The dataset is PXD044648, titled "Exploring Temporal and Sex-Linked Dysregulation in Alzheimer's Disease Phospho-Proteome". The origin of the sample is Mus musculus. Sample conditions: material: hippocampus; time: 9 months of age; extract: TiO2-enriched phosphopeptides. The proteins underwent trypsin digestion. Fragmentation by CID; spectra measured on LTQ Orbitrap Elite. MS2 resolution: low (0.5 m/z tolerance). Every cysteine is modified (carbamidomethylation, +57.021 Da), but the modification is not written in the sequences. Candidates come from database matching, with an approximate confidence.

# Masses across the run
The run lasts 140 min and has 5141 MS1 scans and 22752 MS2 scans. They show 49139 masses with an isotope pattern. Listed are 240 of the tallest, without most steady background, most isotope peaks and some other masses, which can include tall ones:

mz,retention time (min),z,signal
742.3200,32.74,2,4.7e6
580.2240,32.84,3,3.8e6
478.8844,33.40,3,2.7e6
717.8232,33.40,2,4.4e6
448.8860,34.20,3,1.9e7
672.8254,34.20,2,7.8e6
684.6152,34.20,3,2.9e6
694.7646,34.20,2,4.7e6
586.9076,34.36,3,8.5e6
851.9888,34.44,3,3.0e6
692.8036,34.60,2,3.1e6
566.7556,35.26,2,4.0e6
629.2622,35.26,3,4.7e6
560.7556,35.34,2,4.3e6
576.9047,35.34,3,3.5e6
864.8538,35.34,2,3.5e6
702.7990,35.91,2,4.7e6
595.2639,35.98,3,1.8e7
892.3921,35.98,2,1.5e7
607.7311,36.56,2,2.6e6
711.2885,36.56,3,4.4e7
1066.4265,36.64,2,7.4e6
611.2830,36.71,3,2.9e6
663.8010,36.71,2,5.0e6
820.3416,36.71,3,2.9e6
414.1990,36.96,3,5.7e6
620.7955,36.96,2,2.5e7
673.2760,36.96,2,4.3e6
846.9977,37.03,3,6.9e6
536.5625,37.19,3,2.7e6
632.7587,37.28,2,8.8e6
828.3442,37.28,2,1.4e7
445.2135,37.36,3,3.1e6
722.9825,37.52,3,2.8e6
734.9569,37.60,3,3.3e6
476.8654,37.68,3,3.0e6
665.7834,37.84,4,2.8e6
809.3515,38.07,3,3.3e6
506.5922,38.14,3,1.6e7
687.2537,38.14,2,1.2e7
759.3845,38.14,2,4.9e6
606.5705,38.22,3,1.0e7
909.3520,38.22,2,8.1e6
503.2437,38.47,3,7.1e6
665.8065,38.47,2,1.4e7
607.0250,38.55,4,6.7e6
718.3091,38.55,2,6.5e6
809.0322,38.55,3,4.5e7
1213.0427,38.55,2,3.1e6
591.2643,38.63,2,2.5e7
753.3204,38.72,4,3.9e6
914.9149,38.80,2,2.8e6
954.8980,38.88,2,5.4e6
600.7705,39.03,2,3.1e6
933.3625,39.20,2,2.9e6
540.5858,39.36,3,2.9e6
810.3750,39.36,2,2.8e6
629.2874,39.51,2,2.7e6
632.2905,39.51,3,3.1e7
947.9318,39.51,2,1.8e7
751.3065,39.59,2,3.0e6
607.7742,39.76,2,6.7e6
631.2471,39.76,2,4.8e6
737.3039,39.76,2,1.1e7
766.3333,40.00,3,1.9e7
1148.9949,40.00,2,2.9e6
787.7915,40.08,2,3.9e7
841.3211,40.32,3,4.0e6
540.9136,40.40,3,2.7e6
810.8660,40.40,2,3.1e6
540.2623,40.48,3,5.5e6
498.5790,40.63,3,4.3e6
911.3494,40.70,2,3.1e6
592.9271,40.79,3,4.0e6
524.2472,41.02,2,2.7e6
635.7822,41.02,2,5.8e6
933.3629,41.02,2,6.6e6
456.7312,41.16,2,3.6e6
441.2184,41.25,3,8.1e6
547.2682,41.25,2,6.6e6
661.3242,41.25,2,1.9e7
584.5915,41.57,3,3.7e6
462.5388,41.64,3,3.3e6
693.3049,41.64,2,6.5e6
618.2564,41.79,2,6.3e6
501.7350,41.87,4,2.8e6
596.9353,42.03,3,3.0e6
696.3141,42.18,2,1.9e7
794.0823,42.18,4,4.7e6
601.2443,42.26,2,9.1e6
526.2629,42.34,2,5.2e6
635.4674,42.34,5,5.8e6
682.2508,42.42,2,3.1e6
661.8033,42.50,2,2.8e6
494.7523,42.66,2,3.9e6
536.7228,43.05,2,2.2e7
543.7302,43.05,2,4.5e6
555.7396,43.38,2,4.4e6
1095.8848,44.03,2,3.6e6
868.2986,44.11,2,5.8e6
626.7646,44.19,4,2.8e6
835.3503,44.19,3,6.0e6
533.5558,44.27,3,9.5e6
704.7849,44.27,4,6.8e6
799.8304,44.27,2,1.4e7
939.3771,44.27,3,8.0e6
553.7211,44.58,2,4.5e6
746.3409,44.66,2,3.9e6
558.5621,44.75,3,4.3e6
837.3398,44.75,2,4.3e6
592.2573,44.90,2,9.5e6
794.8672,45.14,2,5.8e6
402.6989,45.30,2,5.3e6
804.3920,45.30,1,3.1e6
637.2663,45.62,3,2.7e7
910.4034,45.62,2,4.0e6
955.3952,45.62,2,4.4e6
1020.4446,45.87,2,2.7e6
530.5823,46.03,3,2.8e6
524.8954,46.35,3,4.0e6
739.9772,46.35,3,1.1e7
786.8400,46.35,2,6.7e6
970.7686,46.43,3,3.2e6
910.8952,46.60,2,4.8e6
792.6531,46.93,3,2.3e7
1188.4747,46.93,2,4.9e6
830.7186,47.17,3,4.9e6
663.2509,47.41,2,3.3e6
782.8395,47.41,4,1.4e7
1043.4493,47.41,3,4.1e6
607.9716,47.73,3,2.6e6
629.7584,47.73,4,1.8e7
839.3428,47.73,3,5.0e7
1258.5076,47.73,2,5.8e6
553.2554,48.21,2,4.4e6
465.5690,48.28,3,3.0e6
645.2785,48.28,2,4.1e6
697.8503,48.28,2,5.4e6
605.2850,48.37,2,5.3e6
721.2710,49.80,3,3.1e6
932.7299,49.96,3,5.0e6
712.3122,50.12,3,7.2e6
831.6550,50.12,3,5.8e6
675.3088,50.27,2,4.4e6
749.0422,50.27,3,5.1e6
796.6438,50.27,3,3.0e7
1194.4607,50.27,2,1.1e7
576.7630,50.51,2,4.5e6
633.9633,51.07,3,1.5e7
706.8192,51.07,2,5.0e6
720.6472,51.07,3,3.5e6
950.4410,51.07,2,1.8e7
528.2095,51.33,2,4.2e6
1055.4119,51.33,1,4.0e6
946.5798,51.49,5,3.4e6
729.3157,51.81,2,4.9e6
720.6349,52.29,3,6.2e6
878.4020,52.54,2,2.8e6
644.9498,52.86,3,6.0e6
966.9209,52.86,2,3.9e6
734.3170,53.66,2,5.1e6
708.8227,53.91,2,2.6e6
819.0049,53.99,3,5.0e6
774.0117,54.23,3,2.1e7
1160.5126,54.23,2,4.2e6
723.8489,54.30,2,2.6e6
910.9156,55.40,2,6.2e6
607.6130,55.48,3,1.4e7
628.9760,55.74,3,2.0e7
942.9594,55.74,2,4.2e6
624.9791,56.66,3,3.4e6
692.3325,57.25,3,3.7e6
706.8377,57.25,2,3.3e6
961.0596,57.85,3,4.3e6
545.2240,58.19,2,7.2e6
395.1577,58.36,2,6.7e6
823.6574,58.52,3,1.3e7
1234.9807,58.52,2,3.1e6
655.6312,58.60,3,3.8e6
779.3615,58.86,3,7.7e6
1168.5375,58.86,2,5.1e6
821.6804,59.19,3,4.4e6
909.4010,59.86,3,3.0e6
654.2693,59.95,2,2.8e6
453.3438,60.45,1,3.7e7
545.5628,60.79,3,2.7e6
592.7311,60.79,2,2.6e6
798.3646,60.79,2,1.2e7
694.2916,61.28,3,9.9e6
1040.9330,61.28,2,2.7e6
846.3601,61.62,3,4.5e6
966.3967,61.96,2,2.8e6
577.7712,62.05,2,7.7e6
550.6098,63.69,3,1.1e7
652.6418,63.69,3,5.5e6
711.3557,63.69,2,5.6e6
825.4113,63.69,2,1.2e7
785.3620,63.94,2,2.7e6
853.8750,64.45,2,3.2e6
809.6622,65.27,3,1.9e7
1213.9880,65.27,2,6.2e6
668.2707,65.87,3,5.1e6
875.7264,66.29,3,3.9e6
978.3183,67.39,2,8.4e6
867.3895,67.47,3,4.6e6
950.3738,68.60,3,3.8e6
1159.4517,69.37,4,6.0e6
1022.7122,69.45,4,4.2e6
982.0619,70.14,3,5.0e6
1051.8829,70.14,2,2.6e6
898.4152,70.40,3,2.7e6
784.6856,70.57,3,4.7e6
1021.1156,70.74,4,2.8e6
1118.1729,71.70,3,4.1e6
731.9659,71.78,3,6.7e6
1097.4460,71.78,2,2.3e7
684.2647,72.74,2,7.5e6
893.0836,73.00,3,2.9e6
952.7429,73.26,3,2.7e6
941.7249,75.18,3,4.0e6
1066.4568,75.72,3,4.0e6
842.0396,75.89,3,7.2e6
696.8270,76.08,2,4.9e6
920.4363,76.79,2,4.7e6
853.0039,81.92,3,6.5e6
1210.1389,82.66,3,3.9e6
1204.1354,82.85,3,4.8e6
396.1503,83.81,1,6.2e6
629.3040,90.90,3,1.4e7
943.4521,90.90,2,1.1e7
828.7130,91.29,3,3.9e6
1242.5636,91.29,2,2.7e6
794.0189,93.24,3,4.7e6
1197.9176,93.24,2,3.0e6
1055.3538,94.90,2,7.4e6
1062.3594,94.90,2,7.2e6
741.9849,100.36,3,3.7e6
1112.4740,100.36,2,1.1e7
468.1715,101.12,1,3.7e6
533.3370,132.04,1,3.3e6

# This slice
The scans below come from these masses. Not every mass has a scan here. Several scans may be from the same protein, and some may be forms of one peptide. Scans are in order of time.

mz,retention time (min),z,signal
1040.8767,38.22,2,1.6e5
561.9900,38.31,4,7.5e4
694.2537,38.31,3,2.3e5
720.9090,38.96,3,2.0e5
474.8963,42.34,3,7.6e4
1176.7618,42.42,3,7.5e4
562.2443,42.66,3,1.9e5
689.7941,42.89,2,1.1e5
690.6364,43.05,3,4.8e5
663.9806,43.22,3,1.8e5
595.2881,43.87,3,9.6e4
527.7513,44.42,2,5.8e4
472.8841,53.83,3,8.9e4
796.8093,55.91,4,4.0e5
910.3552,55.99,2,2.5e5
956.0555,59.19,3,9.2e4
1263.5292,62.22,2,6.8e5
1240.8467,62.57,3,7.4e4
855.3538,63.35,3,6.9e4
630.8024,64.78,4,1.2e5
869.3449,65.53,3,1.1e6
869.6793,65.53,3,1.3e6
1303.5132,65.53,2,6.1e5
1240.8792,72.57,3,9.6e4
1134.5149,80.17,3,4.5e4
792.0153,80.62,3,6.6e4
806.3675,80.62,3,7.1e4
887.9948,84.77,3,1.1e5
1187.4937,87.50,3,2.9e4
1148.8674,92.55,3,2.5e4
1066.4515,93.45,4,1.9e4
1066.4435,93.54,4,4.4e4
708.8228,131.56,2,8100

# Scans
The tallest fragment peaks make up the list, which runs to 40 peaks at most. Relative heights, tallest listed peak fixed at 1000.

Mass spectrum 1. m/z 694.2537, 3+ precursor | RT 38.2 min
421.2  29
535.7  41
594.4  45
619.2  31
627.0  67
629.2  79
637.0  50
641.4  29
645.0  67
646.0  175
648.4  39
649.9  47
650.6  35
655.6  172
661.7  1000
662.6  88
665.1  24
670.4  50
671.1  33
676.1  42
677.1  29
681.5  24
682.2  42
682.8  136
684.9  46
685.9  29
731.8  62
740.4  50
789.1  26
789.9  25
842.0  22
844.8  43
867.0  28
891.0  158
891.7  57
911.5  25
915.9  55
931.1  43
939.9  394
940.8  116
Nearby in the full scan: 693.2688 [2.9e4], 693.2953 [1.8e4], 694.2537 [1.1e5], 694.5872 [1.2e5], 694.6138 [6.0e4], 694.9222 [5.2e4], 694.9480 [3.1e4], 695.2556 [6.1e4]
Fragment annotation: b6 (619.2) | y12++ (648.4) | prec-H3PO4+++ (661.7) | y13-H3PO4++ (682.8) | y13++ (731.8) | y14-H3PO4++ (740.4) | y17-H3PO4++ (891.0) | y17++ (939.9)
Plausible peptides:
1. AMGDEDS[Phospho]GDSDTSPKPS[Phospho]PK, speculative
2. AMGDEDS[Phospho]GDS[Phospho]DTSPKPSPK, speculative
3. AMGDEDSGDSDTS[Phospho]PKPS[Phospho]PK, speculative
4. AMGDEDS[Phospho]GDSDTS[Phospho]PKPSPK, speculative
Localization is not certain.
From: Disks large-associated protein 1 (Dlgap1, Q9D415), if the peptide is right

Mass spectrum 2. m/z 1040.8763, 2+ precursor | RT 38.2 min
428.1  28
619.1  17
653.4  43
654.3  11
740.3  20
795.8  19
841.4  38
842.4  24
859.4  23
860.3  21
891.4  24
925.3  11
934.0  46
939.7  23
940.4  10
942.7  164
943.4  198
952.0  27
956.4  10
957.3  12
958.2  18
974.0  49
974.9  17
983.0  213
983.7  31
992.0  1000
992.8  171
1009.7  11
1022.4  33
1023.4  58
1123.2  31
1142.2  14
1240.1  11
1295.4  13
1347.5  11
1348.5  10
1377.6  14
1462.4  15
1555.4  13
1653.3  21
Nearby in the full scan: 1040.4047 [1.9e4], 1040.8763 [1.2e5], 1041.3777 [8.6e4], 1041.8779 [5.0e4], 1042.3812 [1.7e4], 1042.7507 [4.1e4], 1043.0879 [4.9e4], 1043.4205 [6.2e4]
Fragment annotation: y4 (428.1) | b6 (619.1) | y6 (653.4) | y6 13C (654.3) | y7 (740.3) | y8 (841.4) | y8 13C (842.4) | y17++ (939.7) | b9 (958.2) | prec-H3PO4++ (992.0) | b11-H3PO4 (1142.2) | b15-H3PO4 (1555.4) | b15 (1653.3)
Plausible peptides:
1. AMGDEDS[Phospho]GDS[Phospho]DTSPKPSPK, fair
2. AMGDEDS[Phospho]GDSDTS[Phospho]PKPSPK, speculative
Localization is not certain.
From: Disks large-associated protein 1 (Dlgap1, Q9D415)

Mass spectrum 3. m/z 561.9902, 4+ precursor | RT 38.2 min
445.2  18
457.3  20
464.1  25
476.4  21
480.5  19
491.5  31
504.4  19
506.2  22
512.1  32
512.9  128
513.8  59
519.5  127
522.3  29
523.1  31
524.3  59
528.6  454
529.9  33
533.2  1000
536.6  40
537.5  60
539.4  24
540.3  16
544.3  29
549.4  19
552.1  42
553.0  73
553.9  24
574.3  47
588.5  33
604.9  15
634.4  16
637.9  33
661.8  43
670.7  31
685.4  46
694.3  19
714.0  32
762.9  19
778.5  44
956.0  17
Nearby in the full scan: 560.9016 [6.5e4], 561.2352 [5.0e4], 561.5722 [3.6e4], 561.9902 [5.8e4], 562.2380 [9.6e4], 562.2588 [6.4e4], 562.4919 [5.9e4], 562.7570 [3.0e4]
Fragment annotation: y10++ (524.3) | y5 (574.3) | y6-H2O (685.4)
Plausible peptides:
1. ES[Phospho]EEEEKKEESAGEEQVAK, tentative
2. ESEEEEKKEES[Phospho]AGEEQVAK, speculative
Localization is not certain.
From: Neurofilament light polypeptide (Nefl, P08551)

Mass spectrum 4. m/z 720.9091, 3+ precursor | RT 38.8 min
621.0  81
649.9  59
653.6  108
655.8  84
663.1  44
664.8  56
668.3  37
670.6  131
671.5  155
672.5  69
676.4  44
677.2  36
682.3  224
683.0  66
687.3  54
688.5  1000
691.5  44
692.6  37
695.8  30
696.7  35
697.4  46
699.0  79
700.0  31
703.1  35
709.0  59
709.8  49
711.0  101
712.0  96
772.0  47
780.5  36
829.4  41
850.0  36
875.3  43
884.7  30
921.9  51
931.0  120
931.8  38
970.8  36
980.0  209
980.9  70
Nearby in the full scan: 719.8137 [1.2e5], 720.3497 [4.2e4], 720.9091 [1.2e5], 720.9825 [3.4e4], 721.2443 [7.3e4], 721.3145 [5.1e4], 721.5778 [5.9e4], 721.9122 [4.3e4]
Fragment annotation: y17+++ (653.6) | y17-H3PO4++ (931.0) | y17++ (980.0)
Plausible peptides:
1. AMGDEDS[Phospho]GDSDTS[Phospho]PKPS[Phospho]PK, speculative
2. AMGDEDSGDS[Phospho]DTS[Phospho]PKPS[Phospho]PK, speculative
3. AMGDEDSGDSDT[Phospho]S[Phospho]PKPS[Phospho]PK, speculative
Localization is not certain.
From: Disks large-associated protein 1 (Dlgap1, Q9D415), if the peptide is right

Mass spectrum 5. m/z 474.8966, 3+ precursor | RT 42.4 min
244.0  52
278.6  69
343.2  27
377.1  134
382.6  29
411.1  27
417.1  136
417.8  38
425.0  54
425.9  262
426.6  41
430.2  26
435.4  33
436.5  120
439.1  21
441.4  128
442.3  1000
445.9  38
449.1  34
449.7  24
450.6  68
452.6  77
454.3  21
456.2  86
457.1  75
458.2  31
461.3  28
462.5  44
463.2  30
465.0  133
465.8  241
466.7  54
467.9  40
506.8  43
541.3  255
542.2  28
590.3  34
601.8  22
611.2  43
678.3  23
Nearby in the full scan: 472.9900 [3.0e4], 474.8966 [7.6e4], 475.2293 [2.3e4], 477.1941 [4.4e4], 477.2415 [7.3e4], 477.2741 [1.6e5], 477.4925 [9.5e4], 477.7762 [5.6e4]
Fragment annotation: y2 (244.0) | y3 (411.1) | b4 (441.4) | prec-H3PO4+++ (442.3) | b10-H3PO4++ (541.3)
Plausible peptides:
1. RRAGDVLEDS[Phospho]PK, good
From: Hepatoma-derived growth factor (Hdgf, P51859)

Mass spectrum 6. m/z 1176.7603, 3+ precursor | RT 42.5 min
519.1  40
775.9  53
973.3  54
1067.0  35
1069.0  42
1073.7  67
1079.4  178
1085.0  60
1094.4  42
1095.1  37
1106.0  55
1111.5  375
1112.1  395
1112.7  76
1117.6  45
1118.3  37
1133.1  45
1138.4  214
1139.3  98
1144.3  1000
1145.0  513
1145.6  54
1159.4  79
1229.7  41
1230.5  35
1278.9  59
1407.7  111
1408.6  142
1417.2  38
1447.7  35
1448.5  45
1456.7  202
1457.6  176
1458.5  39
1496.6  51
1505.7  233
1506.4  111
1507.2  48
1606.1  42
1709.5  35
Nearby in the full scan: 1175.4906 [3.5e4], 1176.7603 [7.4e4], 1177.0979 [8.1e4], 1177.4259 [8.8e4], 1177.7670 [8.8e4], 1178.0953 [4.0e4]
Fragment annotation: b5 (519.1) | y14-H3PO4++ (775.9) | b9 (973.3) | b20++ (1069.0) | y9-H2O (1079.4) | prec-H3PO4+++ (1144.3) | b13 (1407.7) | y27-H3PO4++ (1456.7) | y27-H2O++ (1496.6) | y27++ (1505.7)
Plausible peptides:
1. SCAAEPEVEPEAHEGDGDKKGS[Phospho]AEGS[Phospho]S[Phospho]DEEGK, speculative
From: Hepatoma-derived growth factor (Hdgf, P51859), if the peptide is right

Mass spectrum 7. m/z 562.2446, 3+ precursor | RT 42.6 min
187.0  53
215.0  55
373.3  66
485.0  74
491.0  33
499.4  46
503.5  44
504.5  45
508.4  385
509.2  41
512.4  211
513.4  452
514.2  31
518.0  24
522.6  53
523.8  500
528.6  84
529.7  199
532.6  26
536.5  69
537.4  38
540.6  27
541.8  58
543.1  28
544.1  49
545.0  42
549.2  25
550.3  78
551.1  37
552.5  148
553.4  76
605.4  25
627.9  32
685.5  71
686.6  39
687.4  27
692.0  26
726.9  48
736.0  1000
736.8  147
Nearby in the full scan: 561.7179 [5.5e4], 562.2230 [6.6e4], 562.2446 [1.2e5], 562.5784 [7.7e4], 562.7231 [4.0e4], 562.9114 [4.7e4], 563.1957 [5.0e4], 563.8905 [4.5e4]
Fragment annotation: b2 (215.0) | y8++ (513.4) | y13+++ (528.6) | prec-H3PO4+++ (529.7) | y10++ (627.9) | y11++ (685.5) | y12++ (736.0)
Plausible peptides:
1. TLTDEVNS[Phospho]PDSDRR, fair
2. TLTDEVNSPDS[Phospho]DRR, speculative
Localization is not certain.
From: SWI/SNF complex subunit SMARCC2 (Smarcc2, Q6PDG5)

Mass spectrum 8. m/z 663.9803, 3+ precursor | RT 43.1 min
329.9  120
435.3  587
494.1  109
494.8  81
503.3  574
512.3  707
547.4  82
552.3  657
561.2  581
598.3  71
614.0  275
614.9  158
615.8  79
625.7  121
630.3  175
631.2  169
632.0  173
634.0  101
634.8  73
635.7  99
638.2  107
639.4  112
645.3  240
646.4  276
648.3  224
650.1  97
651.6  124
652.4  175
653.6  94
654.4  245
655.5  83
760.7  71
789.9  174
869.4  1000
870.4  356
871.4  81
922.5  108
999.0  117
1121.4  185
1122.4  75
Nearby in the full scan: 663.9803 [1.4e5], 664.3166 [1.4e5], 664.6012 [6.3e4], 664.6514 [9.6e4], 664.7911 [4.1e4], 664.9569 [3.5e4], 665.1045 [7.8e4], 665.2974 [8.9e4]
Fragment annotation: y9++ (435.3) | b10-H2O++ (552.3) | b10++ (561.2) | y13++ (634.8) | b12++ (645.3) | b15++ (789.9) | y9 (869.4) | y9 13C (870.4) | b18++ (922.5) | b10 (1121.4) | b10 13C (1122.4)
Plausible peptides:
1. RSSQPS[Phospho]PTTVPASDSPPAK, fair
2. RSSQPSPT[Phospho]TVPASDSPPAK, speculative
Localization is not certain.
From: MAP7 domain-containing protein 1 (Map7d1, A2AJI0), if the peptide is right

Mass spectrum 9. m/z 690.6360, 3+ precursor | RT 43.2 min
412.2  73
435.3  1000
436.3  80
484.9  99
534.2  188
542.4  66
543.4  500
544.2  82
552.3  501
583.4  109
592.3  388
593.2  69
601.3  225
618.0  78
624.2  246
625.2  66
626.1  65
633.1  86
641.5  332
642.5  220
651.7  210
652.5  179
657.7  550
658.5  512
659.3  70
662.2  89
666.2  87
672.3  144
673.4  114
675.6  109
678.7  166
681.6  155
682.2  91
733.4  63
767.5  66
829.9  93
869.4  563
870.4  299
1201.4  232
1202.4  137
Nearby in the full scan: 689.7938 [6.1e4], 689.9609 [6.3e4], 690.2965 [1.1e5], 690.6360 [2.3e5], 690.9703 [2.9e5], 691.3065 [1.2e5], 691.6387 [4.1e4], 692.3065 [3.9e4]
Fragment annotation: y4 (412.2) | y9++ (435.3) | y10++ (484.9) | b10-H2O++ (592.3) | prec-H3PO4+++ (657.7) | b15++ (829.9) | y9 (869.4) | b10 (1201.4) | b10 13C (1202.4)
Plausible peptides:
1. RSSQPS[Phospho]PT[Phospho]TVPASDSPPAK, tentative
2. RSSQPS[Phospho]PTT[Phospho]VPASDSPPAK, speculative
3. RSS[Phospho]QPS[Phospho]PTTVPASDSPPAK, speculative
4. RS[Phospho]SQPS[Phospho]PTTVPASDSPPAK, speculative
Localization is not certain.
From: MAP7 domain-containing protein 1 (Map7d1, A2AJI0), if the peptide is right

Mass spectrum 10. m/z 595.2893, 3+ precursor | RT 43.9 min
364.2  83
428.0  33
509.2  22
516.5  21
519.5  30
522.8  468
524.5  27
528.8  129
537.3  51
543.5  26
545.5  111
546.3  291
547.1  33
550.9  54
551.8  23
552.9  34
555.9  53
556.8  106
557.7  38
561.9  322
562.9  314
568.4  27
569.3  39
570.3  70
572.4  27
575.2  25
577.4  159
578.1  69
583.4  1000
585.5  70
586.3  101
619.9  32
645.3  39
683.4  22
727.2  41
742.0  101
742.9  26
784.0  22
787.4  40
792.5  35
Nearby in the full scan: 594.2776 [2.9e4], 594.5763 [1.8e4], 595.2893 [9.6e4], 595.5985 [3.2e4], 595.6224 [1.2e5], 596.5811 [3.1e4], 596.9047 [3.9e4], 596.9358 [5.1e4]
Fragment annotation: y15+++ (528.8) | y5 (546.3) | b12++ (619.9) | y6 (645.3) | y14++ (742.0) | y15++ (792.5)
Plausible peptides:
1. LSTPSKTEGS[Phospho]AVQAEAK, speculative
2. LST[Phospho]PSKTEGSAVQAEAK, speculative
3. LSTPS[Phospho]KTEGSAVQAEAK, speculative
4. LSTPSKT[Phospho]EGSAVQAEAK, speculative
Localization is not certain.
From: Arf-GAP with GTPase, ANK repeat and PH domain-containing protein 2 (Agap2, Q3UHD9)

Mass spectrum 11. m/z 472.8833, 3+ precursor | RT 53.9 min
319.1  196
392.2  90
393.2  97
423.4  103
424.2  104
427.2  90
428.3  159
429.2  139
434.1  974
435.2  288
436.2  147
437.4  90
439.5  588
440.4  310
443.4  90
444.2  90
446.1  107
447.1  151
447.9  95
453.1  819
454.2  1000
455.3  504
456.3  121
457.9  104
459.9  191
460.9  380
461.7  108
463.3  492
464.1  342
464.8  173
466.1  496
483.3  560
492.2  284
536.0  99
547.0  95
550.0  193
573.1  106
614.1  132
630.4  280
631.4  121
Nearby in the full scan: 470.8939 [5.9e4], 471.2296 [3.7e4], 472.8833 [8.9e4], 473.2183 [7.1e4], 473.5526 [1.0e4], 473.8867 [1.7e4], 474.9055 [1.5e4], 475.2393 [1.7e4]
Fragment annotation: y3 (319.1) | b8++ (392.2) | y4 (434.1) | y4 13C (435.2) | b10-H3PO4++ (443.4) | b4 (453.1) | b10++ (492.2) | y5 (547.0) | b11++ (550.0)
Plausible peptides:
1. TAS[Phospho]LTSAASIDGSR, speculative
2. TASLTS[Phospho]AASIDGSR, speculative
3. T[Phospho]ASLTSAASIDGSR, speculative
4. TASLTSAAS[Phospho]IDGSR, speculative
Localization is not certain.
From: Protein NDRG2 (Ndrg2, Q9QYG0)

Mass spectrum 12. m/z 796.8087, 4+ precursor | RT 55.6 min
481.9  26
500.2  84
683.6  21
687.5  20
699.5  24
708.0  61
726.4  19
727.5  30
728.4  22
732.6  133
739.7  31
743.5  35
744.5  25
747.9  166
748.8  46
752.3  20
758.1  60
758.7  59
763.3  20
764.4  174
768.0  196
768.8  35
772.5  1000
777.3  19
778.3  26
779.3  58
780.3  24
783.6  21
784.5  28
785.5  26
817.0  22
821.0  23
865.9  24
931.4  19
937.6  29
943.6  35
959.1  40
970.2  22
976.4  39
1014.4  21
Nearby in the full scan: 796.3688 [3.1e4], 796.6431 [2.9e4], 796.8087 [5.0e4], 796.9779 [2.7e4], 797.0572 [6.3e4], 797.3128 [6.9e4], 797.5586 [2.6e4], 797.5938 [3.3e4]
Fragment annotation: -
Plausible peptides: none found

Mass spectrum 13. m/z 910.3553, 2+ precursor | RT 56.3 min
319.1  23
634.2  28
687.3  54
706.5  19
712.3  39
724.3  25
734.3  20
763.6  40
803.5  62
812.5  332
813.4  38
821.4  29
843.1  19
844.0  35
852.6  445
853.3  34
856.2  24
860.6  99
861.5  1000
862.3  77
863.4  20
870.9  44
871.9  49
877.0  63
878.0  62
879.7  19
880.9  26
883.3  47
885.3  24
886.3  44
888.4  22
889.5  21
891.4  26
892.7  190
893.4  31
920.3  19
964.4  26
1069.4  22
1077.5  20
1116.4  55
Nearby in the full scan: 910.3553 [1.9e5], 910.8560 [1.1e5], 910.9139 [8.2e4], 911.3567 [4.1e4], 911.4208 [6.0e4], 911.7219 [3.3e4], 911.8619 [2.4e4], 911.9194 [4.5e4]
Fragment annotation: -
Plausible peptides: no reliable match

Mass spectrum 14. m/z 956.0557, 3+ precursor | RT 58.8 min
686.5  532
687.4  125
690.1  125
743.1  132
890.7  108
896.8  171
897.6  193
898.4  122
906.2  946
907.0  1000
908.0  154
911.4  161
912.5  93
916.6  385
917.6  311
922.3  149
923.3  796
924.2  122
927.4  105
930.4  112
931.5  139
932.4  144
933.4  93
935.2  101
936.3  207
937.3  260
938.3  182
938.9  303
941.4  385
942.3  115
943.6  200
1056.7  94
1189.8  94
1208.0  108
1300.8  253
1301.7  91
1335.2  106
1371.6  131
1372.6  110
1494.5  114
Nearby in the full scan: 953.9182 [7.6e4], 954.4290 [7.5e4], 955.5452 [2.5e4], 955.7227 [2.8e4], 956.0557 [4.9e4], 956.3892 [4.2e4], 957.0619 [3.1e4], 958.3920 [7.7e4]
Fragment annotation: y13++ (686.5) | y14++ (743.1) | b18-H3PO4++ or b17++ (916.6) | prec-H3PO4+++ (923.3) | b8 (927.4) | y8 (936.3) | b24++ (1300.8) | b25-H2O++ (1335.2) | y13 (1371.6) | y13 13C (1372.6) | b13 (1494.5)
Plausible peptides:
1. SRTLS[Phospho]QSSES[Phospho]GTLPSGPPGHTM[Oxidation]EVSC with an M+1 precursor, speculative
2. SRTLSQS[Phospho]SES[Phospho]GTLPSGPPGHTM[Oxidation]EVSC with an M+1 precursor, speculative
3. SRTLSQSS[Phospho]ES[Phospho]GTLPSGPPGHTM[Oxidation]EVSC with an M+1 precursor, speculative
4. S[Phospho]RTLSQSSES[Phospho]GTLPSGPPGHTM[Oxidation]EVSC with an M+1 precursor, speculative
Localization is not certain.
From: Protein NDRG2 (Ndrg2, Q9QYG0), if the peptide is right

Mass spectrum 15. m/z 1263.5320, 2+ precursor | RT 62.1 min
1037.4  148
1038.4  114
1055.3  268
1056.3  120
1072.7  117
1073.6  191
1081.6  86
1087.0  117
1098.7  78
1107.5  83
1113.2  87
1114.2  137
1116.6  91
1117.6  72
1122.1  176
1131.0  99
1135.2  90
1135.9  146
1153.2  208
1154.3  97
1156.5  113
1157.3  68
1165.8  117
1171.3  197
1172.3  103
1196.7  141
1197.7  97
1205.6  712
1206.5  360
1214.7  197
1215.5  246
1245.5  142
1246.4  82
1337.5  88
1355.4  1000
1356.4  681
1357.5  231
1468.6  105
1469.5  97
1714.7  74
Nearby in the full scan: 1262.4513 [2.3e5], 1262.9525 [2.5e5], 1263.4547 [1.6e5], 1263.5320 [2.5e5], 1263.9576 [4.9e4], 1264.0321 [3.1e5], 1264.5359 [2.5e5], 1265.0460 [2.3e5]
Fragment annotation: y22-H3PO4++ (1107.5) | y10 (1114.2) | b22++ (1131.0) | y22++ (1156.5) | y11 or b11 (1171.3) | prec-H3PO4++ (1214.7) | b13-H2O or y13-H2O (1337.5) | y13 (1355.4) | y13 13C (1356.4) | y14 (1468.6) | y14 13C (1469.5)
Plausible peptides:
1. TLSQSSES[Phospho]GTLPSGPPGHTMEVSC, speculative
2. TLSQSSESGT[Phospho]LPSGPPGHTMEVSC, speculative
3. TLSQSS[Phospho]ESGTLPSGPPGHTMEVSC, speculative
4. TLSQS[Phospho]SESGTLPSGPPGHTMEVSC, speculative
Localization is not certain.
From: Protein NDRG2 (Ndrg2, Q9QYG0), if the peptide is right

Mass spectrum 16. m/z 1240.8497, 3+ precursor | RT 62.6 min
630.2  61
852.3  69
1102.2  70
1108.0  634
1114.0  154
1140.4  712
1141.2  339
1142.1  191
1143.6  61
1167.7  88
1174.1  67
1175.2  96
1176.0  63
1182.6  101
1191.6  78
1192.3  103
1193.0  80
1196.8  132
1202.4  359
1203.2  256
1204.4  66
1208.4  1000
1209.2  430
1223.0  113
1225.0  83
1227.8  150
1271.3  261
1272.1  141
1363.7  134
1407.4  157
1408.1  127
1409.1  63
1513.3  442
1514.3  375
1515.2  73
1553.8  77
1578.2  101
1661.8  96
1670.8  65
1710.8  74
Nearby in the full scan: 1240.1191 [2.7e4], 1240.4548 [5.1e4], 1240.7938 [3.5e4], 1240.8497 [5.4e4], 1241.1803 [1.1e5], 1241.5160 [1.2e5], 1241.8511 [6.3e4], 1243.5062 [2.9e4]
Fragment annotation: y12++ (630.2) | b22++ (1167.7) | y33+++ (1174.1) | prec-H3PO4+++ (1208.4) | b23-H2O++ (1223.0) | y24++ (1271.3) | y26++ (1363.7) | y27++ (1407.4) | y29++ (1513.3) | y30++ (1578.2)
Plausible peptides:
1. NST[Phospho]PSEPDSGQGPPAEEEEGEEEAAKEEAEAQGVR, speculative
2. NS[Phospho]TPSEPDSGQGPPAEEEEGEEEAAKEEAEAQGVR, speculative
3. NSTPS[Phospho]EPDSGQGPPAEEEEGEEEAAKEEAEAQGVR, speculative
Localization is not certain.
From: Hepatoma-derived growth factor (Hdgf, P51859), if the peptide is right

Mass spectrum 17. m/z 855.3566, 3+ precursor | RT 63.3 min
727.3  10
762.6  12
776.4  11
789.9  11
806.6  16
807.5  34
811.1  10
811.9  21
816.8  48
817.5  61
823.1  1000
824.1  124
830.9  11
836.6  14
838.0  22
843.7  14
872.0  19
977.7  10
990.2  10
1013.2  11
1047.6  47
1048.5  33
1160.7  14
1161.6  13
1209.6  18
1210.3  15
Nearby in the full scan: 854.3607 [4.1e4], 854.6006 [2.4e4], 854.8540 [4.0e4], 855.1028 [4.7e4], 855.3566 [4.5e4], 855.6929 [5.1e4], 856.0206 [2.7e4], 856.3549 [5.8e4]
Fragment annotation: prec-H3PO4+++ (823.1) | b18-H3PO4++ (1047.6)
Plausible peptides:
1. [Acetyl]-SSLREEMDEEELDHPNAS[Phospho]PEK, good
From: Isoform 2 of Putative pre-mRNA-splicing factor ATP-dependent RNA helicase DHX32 (Dhx32, Q8BZS9-2)

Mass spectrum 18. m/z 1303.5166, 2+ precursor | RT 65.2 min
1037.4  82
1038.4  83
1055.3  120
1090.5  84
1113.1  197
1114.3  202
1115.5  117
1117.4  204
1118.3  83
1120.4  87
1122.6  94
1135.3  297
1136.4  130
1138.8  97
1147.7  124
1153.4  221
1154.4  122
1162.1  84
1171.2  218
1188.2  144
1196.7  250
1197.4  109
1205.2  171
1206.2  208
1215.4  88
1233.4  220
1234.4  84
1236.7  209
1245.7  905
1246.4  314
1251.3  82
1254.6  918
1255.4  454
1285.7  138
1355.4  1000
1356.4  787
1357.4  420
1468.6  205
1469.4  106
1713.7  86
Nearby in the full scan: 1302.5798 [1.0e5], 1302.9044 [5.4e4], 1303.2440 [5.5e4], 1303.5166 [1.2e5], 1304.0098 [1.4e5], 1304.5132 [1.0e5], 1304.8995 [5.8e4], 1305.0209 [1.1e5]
Fragment annotation: y10 (1114.3) | b11-H3PO4 or y11-H2O (1153.4) | y11 (1171.2) | b11-H2O (1233.4) | b11 (1251.3) | prec-H3PO4++ (1254.6) | y13 (1355.4) | y13 13C (1356.4) | y14 (1468.6) | y14 13C (1469.4) | y17 (1713.7)
Plausible peptides:
1. TLS[Phospho]QSS[Phospho]ESGTLPSGPPGHTMEVSC, speculative
2. TLS[Phospho]QS[Phospho]SESGTLPSGPPGHTMEVSC, speculative
3. TLS[Phospho]QSSES[Phospho]GTLPSGPPGHTMEVSC, speculative
Localization is not certain.
From: Protein NDRG2 (Ndrg2, Q9QYG0), if the peptide is right

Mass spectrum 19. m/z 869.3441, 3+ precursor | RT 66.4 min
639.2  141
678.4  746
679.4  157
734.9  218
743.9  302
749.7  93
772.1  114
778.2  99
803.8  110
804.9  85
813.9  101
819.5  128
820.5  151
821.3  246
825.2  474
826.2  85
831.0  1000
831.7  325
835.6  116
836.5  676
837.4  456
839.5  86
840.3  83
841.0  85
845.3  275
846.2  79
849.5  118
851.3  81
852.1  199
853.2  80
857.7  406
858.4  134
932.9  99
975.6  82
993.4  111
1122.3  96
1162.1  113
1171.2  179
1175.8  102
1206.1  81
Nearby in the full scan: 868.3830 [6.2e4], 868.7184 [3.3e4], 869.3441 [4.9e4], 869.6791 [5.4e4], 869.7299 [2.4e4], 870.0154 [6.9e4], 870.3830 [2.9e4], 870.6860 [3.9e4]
Fragment annotation: y13++ (678.4) | y14++ (734.9) | y16++ (813.9) | prec-H3PO4+++ (836.5) | y7-H2O (845.3) | y7-H2O 13C (846.2) | y17++ (857.7) | b22-H3PO4++ (1122.3) | b22-H2O++ (1162.1) | b22++ (1171.2)
Plausible peptides:
1. TLS[Phospho]QS[Phospho]SESGTLPSGPPGHTMEVSC, speculative
2. TLS[Phospho]QSS[Phospho]ESGTLPSGPPGHTMEVSC, speculative
3. TLSQS[Phospho]S[Phospho]ESGTLPSGPPGHTMEVSC, speculative
4. T[Phospho]LSQS[Phospho]SESGTLPSGPPGHTMEVSC, speculative
Localization is not certain.
From: Protein NDRG2 (Ndrg2, Q9QYG0), if the peptide is right

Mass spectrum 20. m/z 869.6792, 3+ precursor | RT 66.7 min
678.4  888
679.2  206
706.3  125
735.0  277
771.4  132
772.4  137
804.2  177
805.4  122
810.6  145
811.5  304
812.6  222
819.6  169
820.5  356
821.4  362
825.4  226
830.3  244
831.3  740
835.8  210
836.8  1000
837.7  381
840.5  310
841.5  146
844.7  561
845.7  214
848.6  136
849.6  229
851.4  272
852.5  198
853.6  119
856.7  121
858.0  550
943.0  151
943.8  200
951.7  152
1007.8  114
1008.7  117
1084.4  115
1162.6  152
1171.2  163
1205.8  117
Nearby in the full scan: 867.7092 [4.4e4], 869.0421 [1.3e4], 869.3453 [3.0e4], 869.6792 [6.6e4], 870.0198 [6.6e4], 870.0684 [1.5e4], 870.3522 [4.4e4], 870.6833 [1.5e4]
Fragment annotation: -
Plausible peptides: none found

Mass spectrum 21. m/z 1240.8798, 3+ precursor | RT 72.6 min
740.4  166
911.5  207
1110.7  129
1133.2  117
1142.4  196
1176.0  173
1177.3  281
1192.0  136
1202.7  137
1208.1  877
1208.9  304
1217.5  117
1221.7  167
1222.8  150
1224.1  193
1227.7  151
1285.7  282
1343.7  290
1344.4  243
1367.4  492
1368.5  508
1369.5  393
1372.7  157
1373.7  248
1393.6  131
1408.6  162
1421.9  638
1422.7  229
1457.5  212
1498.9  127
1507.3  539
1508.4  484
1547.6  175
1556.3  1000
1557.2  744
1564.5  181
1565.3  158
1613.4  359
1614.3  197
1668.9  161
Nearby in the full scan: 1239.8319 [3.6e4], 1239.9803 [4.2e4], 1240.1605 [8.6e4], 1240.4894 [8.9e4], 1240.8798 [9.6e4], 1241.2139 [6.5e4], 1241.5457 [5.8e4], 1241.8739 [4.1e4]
Fragment annotation: y7 (740.4) | y9 (911.5) | prec-H3PO4+++ (1208.1) | y23++ (1343.7) | y25-H3PO4++ or b13-H2O (1372.7) | y13-H3PO4 or b13-NH3 (1373.7) | y24++ (1393.6) | y25++ (1421.9) | y26++ (1457.5) | y27-H2O++ (1498.9) | y28-H3PO4++ or y27++ (1507.3) | y28++ (1556.3) | y29-H3PO4++ (1564.5) | y29++ (1613.4) | y30-H2O++ (1668.9)
Plausible peptides:
1. YMAENPTAGVVQEEEEDNLEYDS[Phospho]DGNPIAPSKK with an M+1 precursor, fair
2. YMAENPTAGVVQEEEEDNLEYDSDGNPIAPS[Phospho]KK with an M+1 precursor, speculative
3. YMAENPTAGVVQEEEEDNLEY[Phospho]DSDGNPIAPSKK with an M+1 precursor, speculative
Localization is not certain.
From: ATP-dependent RNA helicase DDX42 (Ddx42, Q810A7)

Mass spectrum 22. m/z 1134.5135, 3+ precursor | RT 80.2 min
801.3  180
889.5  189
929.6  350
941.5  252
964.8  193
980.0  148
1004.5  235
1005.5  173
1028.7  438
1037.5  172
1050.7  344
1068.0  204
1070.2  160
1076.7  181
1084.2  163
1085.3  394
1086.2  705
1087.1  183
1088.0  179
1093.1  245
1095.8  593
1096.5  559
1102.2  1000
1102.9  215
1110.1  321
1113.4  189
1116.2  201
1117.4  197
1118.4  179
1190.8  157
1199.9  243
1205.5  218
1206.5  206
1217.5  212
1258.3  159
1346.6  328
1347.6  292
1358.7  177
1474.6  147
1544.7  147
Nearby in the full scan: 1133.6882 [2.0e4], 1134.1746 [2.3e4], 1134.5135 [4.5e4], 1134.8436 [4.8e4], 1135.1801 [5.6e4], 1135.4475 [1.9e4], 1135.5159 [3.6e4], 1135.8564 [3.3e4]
Fragment annotation: b8 (889.5) | y17++ (929.6) | y9 (941.5) | y18++ (980.0) | b9 (1004.5) | b9 13C (1005.5) | y10 or y19++ (1028.7) | y20-H2O++ (1084.2) | y20++ (1093.1) | prec-H3PO4+++ (1102.2) | y23-H2O++ (1190.8) | y23++ (1199.9) | b12 (1217.5) | b13 (1346.6) | b13 13C (1347.6) | b26++ (1358.7) | y14-H3PO4 (1474.6) | b15 (1544.7)
Plausible peptides:
1. RDTSSNDIN[Deamidated]GGVEPTPSTVS[Phospho]T[Phospho]PSPSADLLGLR, fair
From: AP-2 complex subunit alpha-1 (Ap2a1, P17426), if the peptide is right

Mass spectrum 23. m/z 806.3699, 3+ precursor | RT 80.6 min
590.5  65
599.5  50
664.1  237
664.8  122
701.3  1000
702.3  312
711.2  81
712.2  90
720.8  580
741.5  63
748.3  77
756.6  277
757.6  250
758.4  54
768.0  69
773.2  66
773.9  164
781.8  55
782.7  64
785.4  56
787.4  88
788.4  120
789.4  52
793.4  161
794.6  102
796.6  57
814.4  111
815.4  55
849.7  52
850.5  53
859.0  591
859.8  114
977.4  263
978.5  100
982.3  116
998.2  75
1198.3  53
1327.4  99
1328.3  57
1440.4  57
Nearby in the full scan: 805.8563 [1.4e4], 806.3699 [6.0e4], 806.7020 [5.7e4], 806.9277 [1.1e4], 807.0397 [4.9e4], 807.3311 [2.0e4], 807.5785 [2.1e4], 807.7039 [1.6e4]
Fragment annotation: b12++ (664.1) | y6 (701.3) | y6 13C (702.3) | b6 (711.2) | b13-H2O++ or b13-NH3++ (712.2) | b13++ (720.8) | prec-H3PO4+++ (773.9) | b14-H2O++ (793.4) | y7 (814.4) | y7 13C (815.4) | b15-H2O++ (849.7) | b15++ (859.0) | y8 (977.4) | y8 13C (978.5) | b9 (998.2) | b11 (1198.3) | b12 (1327.4) | b12 13C (1328.3) | b13 (1440.4)
Plausible peptides:
1. QNS[Phospho]ATESAESIEIYIPEAQTR, tentative
2. QNSATESAES[Phospho]IEIYIPEAQTR, speculative
3. QNSATES[Phospho]AESIEIYIPEAQTR, speculative
4. QNSAT[Phospho]ESAESIEIYIPEAQTR, speculative
Localization is not certain.
From: Disks large-associated protein 1 (Dlgap1, Q9D415)

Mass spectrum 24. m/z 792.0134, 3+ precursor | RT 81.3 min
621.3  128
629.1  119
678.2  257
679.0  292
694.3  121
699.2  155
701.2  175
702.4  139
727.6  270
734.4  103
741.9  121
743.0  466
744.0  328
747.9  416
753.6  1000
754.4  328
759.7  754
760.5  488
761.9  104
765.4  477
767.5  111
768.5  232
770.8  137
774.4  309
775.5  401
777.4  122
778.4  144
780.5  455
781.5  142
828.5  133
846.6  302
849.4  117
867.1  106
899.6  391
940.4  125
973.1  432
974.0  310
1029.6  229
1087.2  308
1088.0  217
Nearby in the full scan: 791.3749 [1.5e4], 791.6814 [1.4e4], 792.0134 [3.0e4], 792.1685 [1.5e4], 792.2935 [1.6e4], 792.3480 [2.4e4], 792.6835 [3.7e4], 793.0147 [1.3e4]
Fragment annotation: y11++ (621.3) | b6 (678.2) | b12++ (694.3) | y12++ (699.2) | y13++ (743.0) | prec-H3PO4+++ (759.7) | b7 or b14-H3PO4++ (777.4) | y16++ (899.6) | b16++ (940.4) | y17++ (973.1) | y18++ (1029.6) | y19++ (1087.2)
Plausible peptides:
1. NSDLFTVLSRSS[Phospho]S[Phospho]PDLSSSSK, speculative
2. NSDLFTVLSRS[Phospho]SS[Phospho]PDLSSSSK, speculative
3. NSDLFTVLS[Phospho]RSSS[Phospho]PDLSSSSK, speculative
4. NSDLFTVLSRSSS[Phospho]PDLS[Phospho]SSSK, speculative
Localization is not certain.
From: Protein furry homolog (Fry, E9Q8I9), if the peptide is right

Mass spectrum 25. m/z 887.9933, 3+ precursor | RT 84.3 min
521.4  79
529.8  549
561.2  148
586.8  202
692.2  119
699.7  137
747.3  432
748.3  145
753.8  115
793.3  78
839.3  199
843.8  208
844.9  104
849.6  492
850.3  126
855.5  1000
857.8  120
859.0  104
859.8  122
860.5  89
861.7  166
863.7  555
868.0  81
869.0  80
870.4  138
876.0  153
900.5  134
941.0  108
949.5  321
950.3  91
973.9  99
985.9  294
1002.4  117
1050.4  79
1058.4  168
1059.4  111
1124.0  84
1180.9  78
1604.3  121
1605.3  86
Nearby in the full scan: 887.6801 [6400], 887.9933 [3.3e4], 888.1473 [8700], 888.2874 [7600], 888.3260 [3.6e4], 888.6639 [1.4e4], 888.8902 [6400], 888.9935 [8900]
Fragment annotation: y8++ (529.8) | y4 (561.2) | y9++ (586.8) | b6 (692.2) | y5 (747.3) | y5 13C (748.3) | b13-H3PO4++ (753.8) | prec-H3PO4+++ (855.5) | y6 (860.5) | b16-H2O++ (949.5) | y15++ (985.9) | b17-H3PO4++ (1002.4) | y8 (1058.4) | y8 13C (1059.4) | y18++ (1180.9) | b13 (1604.3) | b13 13C (1605.3)
Plausible peptides:
1. GDEDFQS[Phospho]DSDS[Phospho]FNPTLWEEQR, tentative
2. GDEDFQS[Phospho]DS[Phospho]DSFNPTLWEEQR, speculative
3. GDEDFQSDS[Phospho]DS[Phospho]FNPTLWEEQR, speculative
Localization is not certain.
From: Leucine-rich repeat-containing protein 7 (Lrrc7, Q80TE7)

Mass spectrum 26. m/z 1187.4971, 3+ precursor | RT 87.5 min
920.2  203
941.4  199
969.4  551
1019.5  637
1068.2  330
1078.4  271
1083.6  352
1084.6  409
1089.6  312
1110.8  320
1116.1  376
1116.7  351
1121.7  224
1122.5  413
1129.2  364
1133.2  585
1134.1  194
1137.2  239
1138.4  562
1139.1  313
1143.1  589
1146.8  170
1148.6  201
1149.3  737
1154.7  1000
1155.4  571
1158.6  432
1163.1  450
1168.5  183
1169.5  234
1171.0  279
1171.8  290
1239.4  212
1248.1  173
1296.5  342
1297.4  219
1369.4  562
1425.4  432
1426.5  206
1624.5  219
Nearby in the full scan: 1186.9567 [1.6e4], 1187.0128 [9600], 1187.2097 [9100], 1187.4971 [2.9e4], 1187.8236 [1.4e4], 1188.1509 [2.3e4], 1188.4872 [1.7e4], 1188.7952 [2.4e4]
Fragment annotation: y9 (941.4) | b8 or y17++ (969.4) | y19++ (1068.2) | b9 (1083.6) | y20++ (1133.2) | prec-H3PO4+++ (1154.7) | b21-H2O++ or a11 (1169.5) | y23++ (1239.4) | b12 or y24++ (1296.5) | b13 (1425.4) | b13 13C (1426.5)
Plausible peptides:
1. RDTSS[Phospho]NDINGGVEPTPSTVS[Phospho]T[Phospho]PS[Phospho]PSADLLGLR, speculative
2. RDTS[Phospho]SNDINGGVEPTPSTVS[Phospho]T[Phospho]PS[Phospho]PSADLLGLR, speculative
3. RDT[Phospho]SSNDINGGVEPTPSTVS[Phospho]T[Phospho]PS[Phospho]PSADLLGLR, speculative
4. RDT[Phospho]SSNDINGGVEPT[Phospho]PSTVST[Phospho]PS[Phospho]PSADLLGLR, speculative
Localization is not certain.
From: AP-2 complex subunit alpha-1 (Ap2a1, P17426), if the peptide is right

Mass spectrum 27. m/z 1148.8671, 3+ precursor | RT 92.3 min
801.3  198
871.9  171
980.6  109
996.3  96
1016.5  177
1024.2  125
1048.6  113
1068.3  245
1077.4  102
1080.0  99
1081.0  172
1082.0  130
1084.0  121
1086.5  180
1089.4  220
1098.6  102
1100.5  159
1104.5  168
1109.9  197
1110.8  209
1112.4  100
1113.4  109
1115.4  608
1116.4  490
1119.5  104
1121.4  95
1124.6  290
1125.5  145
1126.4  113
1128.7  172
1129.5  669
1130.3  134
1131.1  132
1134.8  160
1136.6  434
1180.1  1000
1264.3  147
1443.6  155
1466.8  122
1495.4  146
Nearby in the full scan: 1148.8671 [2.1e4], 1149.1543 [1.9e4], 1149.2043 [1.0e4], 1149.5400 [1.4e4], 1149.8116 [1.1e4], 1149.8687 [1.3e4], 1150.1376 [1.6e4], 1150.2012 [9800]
Fragment annotation: -
Plausible peptides: no confident match

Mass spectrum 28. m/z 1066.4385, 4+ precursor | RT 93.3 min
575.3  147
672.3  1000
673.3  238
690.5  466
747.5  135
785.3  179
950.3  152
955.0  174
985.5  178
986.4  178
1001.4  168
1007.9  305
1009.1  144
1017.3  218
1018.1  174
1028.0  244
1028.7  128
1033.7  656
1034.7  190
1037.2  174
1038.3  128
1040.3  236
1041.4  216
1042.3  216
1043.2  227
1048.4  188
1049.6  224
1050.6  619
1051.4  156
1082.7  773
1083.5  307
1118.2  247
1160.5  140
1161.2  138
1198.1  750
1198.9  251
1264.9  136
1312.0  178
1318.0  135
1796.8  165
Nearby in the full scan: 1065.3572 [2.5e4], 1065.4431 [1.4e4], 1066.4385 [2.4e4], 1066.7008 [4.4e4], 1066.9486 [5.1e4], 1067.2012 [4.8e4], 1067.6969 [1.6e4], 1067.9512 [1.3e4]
Fragment annotation: y5 (575.3) | y6 (672.3) | y6 13C (673.3) | y7 (785.3) | b15++ (950.3) | y18++ (985.5) | y19++ (1033.7) | y20++ (1082.7) | y21++ (1118.2) | b22-H2O++ (1312.0)
Plausible peptides:
1. DCFPYNNYPDS[Phospho]DDDTEAPPPYSPIGDDVQLLPTPSDR, speculative
2. DCFPYNNY[Phospho]PDSDDDTEAPPPYSPIGDDVQLLPTPSDR, speculative
3. DCFPY[Phospho]NNYPDSDDDTEAPPPYSPIGDDVQLLPTPSDR, speculative
4. DCFPYNNYPDSDDDT[Phospho]EAPPPYSPIGDDVQLLPTPSDR, speculative
Localization is not certain.
From: Rho GTPase-activating protein 5 (Arhgap5, P97393), if the peptide is right

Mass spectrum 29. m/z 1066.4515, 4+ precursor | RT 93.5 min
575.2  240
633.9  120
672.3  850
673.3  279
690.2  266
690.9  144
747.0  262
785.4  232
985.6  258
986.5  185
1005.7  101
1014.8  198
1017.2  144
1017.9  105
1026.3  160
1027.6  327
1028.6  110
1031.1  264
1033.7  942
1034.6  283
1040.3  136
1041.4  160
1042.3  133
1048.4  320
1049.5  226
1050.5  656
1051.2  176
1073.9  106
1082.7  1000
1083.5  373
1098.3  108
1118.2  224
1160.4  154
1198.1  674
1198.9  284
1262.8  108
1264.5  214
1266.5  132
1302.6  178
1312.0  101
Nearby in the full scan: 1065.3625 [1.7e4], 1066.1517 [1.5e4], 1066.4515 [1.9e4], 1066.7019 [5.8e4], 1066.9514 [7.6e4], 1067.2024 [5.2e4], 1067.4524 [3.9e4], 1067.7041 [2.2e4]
Fragment annotation: y5 (575.2) | y6 (672.3) | y6 13C (673.3) | y7 (785.4) | y18++ (985.6) | y9 (1026.3) | y19++ (1033.7) | y20++ (1082.7) | b19-H3PO4++ (1098.3) | y21++ (1118.2) | b22-H2O++ (1312.0)
Plausible peptides:
1. DCFPYNNYPDS[Phospho]DDDTEAPPPYSPIGDDVQLLPTPSDR, tentative
2. DCFPYNNY[Phospho]PDSDDDTEAPPPYSPIGDDVQLLPTPSDR, speculative
3. DCFPY[Phospho]NNYPDSDDDTEAPPPYSPIGDDVQLLPTPSDR, speculative
4. DCFPYNNYPDSDDDT[Phospho]EAPPPYSPIGDDVQLLPTPSDR, speculative
Localization is not certain.
From: Rho GTPase-activating protein 5 (Arhgap5, P97393)

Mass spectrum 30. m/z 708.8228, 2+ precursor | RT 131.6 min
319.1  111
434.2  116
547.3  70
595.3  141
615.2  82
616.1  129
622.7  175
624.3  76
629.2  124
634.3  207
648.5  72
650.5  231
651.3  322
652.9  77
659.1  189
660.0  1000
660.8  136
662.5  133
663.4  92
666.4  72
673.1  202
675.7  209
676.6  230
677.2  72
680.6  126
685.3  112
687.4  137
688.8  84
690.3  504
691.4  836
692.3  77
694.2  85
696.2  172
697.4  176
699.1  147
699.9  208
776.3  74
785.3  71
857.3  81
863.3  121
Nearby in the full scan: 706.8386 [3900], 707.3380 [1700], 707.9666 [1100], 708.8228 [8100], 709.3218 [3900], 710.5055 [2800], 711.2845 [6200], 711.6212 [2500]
Fragment annotation: y3 (319.1) | y4 (434.2) | y5 (547.3) | b6-NH3 (624.3) | y6 (634.3) | prec-H3PO4++ (660.0) | b8-H3PO4 (685.3) | y7-H2O (687.4) | b7-H2O (694.2) | prec-H2O++ (699.9) | y8 (776.3) | y9 (863.3)
Plausible peptides:
1. TAS[Phospho]LTSAASIDGSR, tentative
2. TASLT[Phospho]SAASIDGSR, speculative
3. T[Phospho]ASLTSAASIDGSR, speculative
Localization is not certain.
From: Protein NDRG2 (Ndrg2, Q9QYG0)

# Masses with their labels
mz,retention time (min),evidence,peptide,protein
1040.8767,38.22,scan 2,AMGDEDS[Phospho]GDS[Phospho]DTSPKPSPK (site uncertain),Dlgap1
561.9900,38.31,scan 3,ES[Phospho]EEEEKKEESAGEEQVAK (site uncertain),Nefl
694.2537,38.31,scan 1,AMGDEDS[Phospho]GDSDTSPKPS[Phospho]PK (only a guess),"Dlgap1, if the peptide is right"
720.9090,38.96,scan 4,AMGDEDS[Phospho]GDSDTS[Phospho]PKPS[Phospho]PK (only a guess),"Dlgap1, if the peptide is right"
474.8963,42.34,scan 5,RRAGDVLEDS[Phospho]PK,Hdgf
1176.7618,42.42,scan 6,SCAAEPEVEPEAHEGDGDKKGS[Phospho]AEGS[Phospho]S[Phospho]DEEGK (only a guess),"Hdgf, if the peptide is right"
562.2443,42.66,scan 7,TLTDEVNS[Phospho]PDSDRR (site uncertain),Smarcc2
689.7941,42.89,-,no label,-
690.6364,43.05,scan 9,RSSQPS[Phospho]PT[Phospho]TVPASDSPPAK (only a guess),"Map7d1, if the peptide is right"
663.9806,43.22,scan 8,RSSQPS[Phospho]PTTVPASDSPPAK (uncertain),"Map7d1, if the peptide is right"
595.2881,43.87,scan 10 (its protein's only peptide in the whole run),LSTPSKTEGS[Phospho]AVQAEAK (site uncertain),Agap2 (rests on one peptide)
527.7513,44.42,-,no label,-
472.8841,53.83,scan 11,TAS[Phospho]LTSAASIDGSR (site uncertain),Ndrg2
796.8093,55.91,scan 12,no label,-
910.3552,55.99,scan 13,no label,-
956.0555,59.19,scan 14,SRTLS[Phospho]QSSES[Phospho]GTLPSGPPGHTM[Oxidation]EVSC with an M+1 precursor (only a guess),"Ndrg2, if the peptide is right"
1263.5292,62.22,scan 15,TLSQSSES[Phospho]GTLPSGPPGHTMEVSC (only a guess),"Ndrg2, if the peptide is right"
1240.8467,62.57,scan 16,NST[Phospho]PSEPDSGQGPPAEEEEGEEEAAKEEAEAQGVR (only a guess),"Hdgf, if the peptide is right"
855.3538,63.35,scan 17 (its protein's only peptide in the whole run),[Acetyl]-SSLREEMDEEELDHPNAS[Phospho]PEK,Dhx32 (rests on one peptide)
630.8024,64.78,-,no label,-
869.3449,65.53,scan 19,TLS[Phospho]QS[Phospho]SESGTLPSGPPGHTMEVSC (only a guess),"Ndrg2, if the peptide is right"
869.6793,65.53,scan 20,no label,-
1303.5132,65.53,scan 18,TLS[Phospho]QSS[Phospho]ESGTLPSGPPGHTMEVSC (only a guess),"Ndrg2, if the peptide is right"
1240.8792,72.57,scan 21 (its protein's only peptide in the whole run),YMAENPTAGVVQEEEEDNLEYDS[Phospho]DGNPIAPSKK with an M+1 precursor (site uncertain),Ddx42 (rests on one peptide)
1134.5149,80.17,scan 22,RDTSSNDIN[Deamidated]GGVEPTPSTVS[Phospho]T[Phospho]PSPSADLLGLR (uncertain),"Ap2a1, if the peptide is right"
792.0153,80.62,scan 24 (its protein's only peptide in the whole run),NSDLFTVLSRSS[Phospho]S[Phospho]PDLSSSSK (only a guess),"Fry, if the peptide is right (rests on one peptide)"
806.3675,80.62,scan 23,QNS[Phospho]ATESAESIEIYIPEAQTR (site uncertain),Dlgap1
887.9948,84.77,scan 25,GDEDFQS[Phospho]DSDS[Phospho]FNPTLWEEQR (site uncertain),Lrrc7
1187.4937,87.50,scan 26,RDTSS[Phospho]NDINGGVEPTPSTVS[Phospho]T[Phospho]PS[Phospho]PSADLLGLR (only a guess),"Ap2a1, if the peptide is right"
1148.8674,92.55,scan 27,no label,-
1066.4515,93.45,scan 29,DCFPYNNYPDS[Phospho]DDDTEAPPPYSPIGDDVQLLPTPSDR (site uncertain),Arhgap5
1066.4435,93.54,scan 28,DCFPYNNYPDS[Phospho]DDDTEAPPPYSPIGDDVQLLPTPSDR (only a guess),"Arhgap5, if the peptide is right"
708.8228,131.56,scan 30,TAS[Phospho]LTSAASIDGSR (site uncertain),Ndrg2

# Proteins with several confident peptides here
- Scans 2 and 23: 2 peptides of Disks large-associated protein 1 (Dlgap1, Q9D415). These scans cover residues 356-374 and 971-991 of its 992 residues. Scans 1 and 4 may belong here too.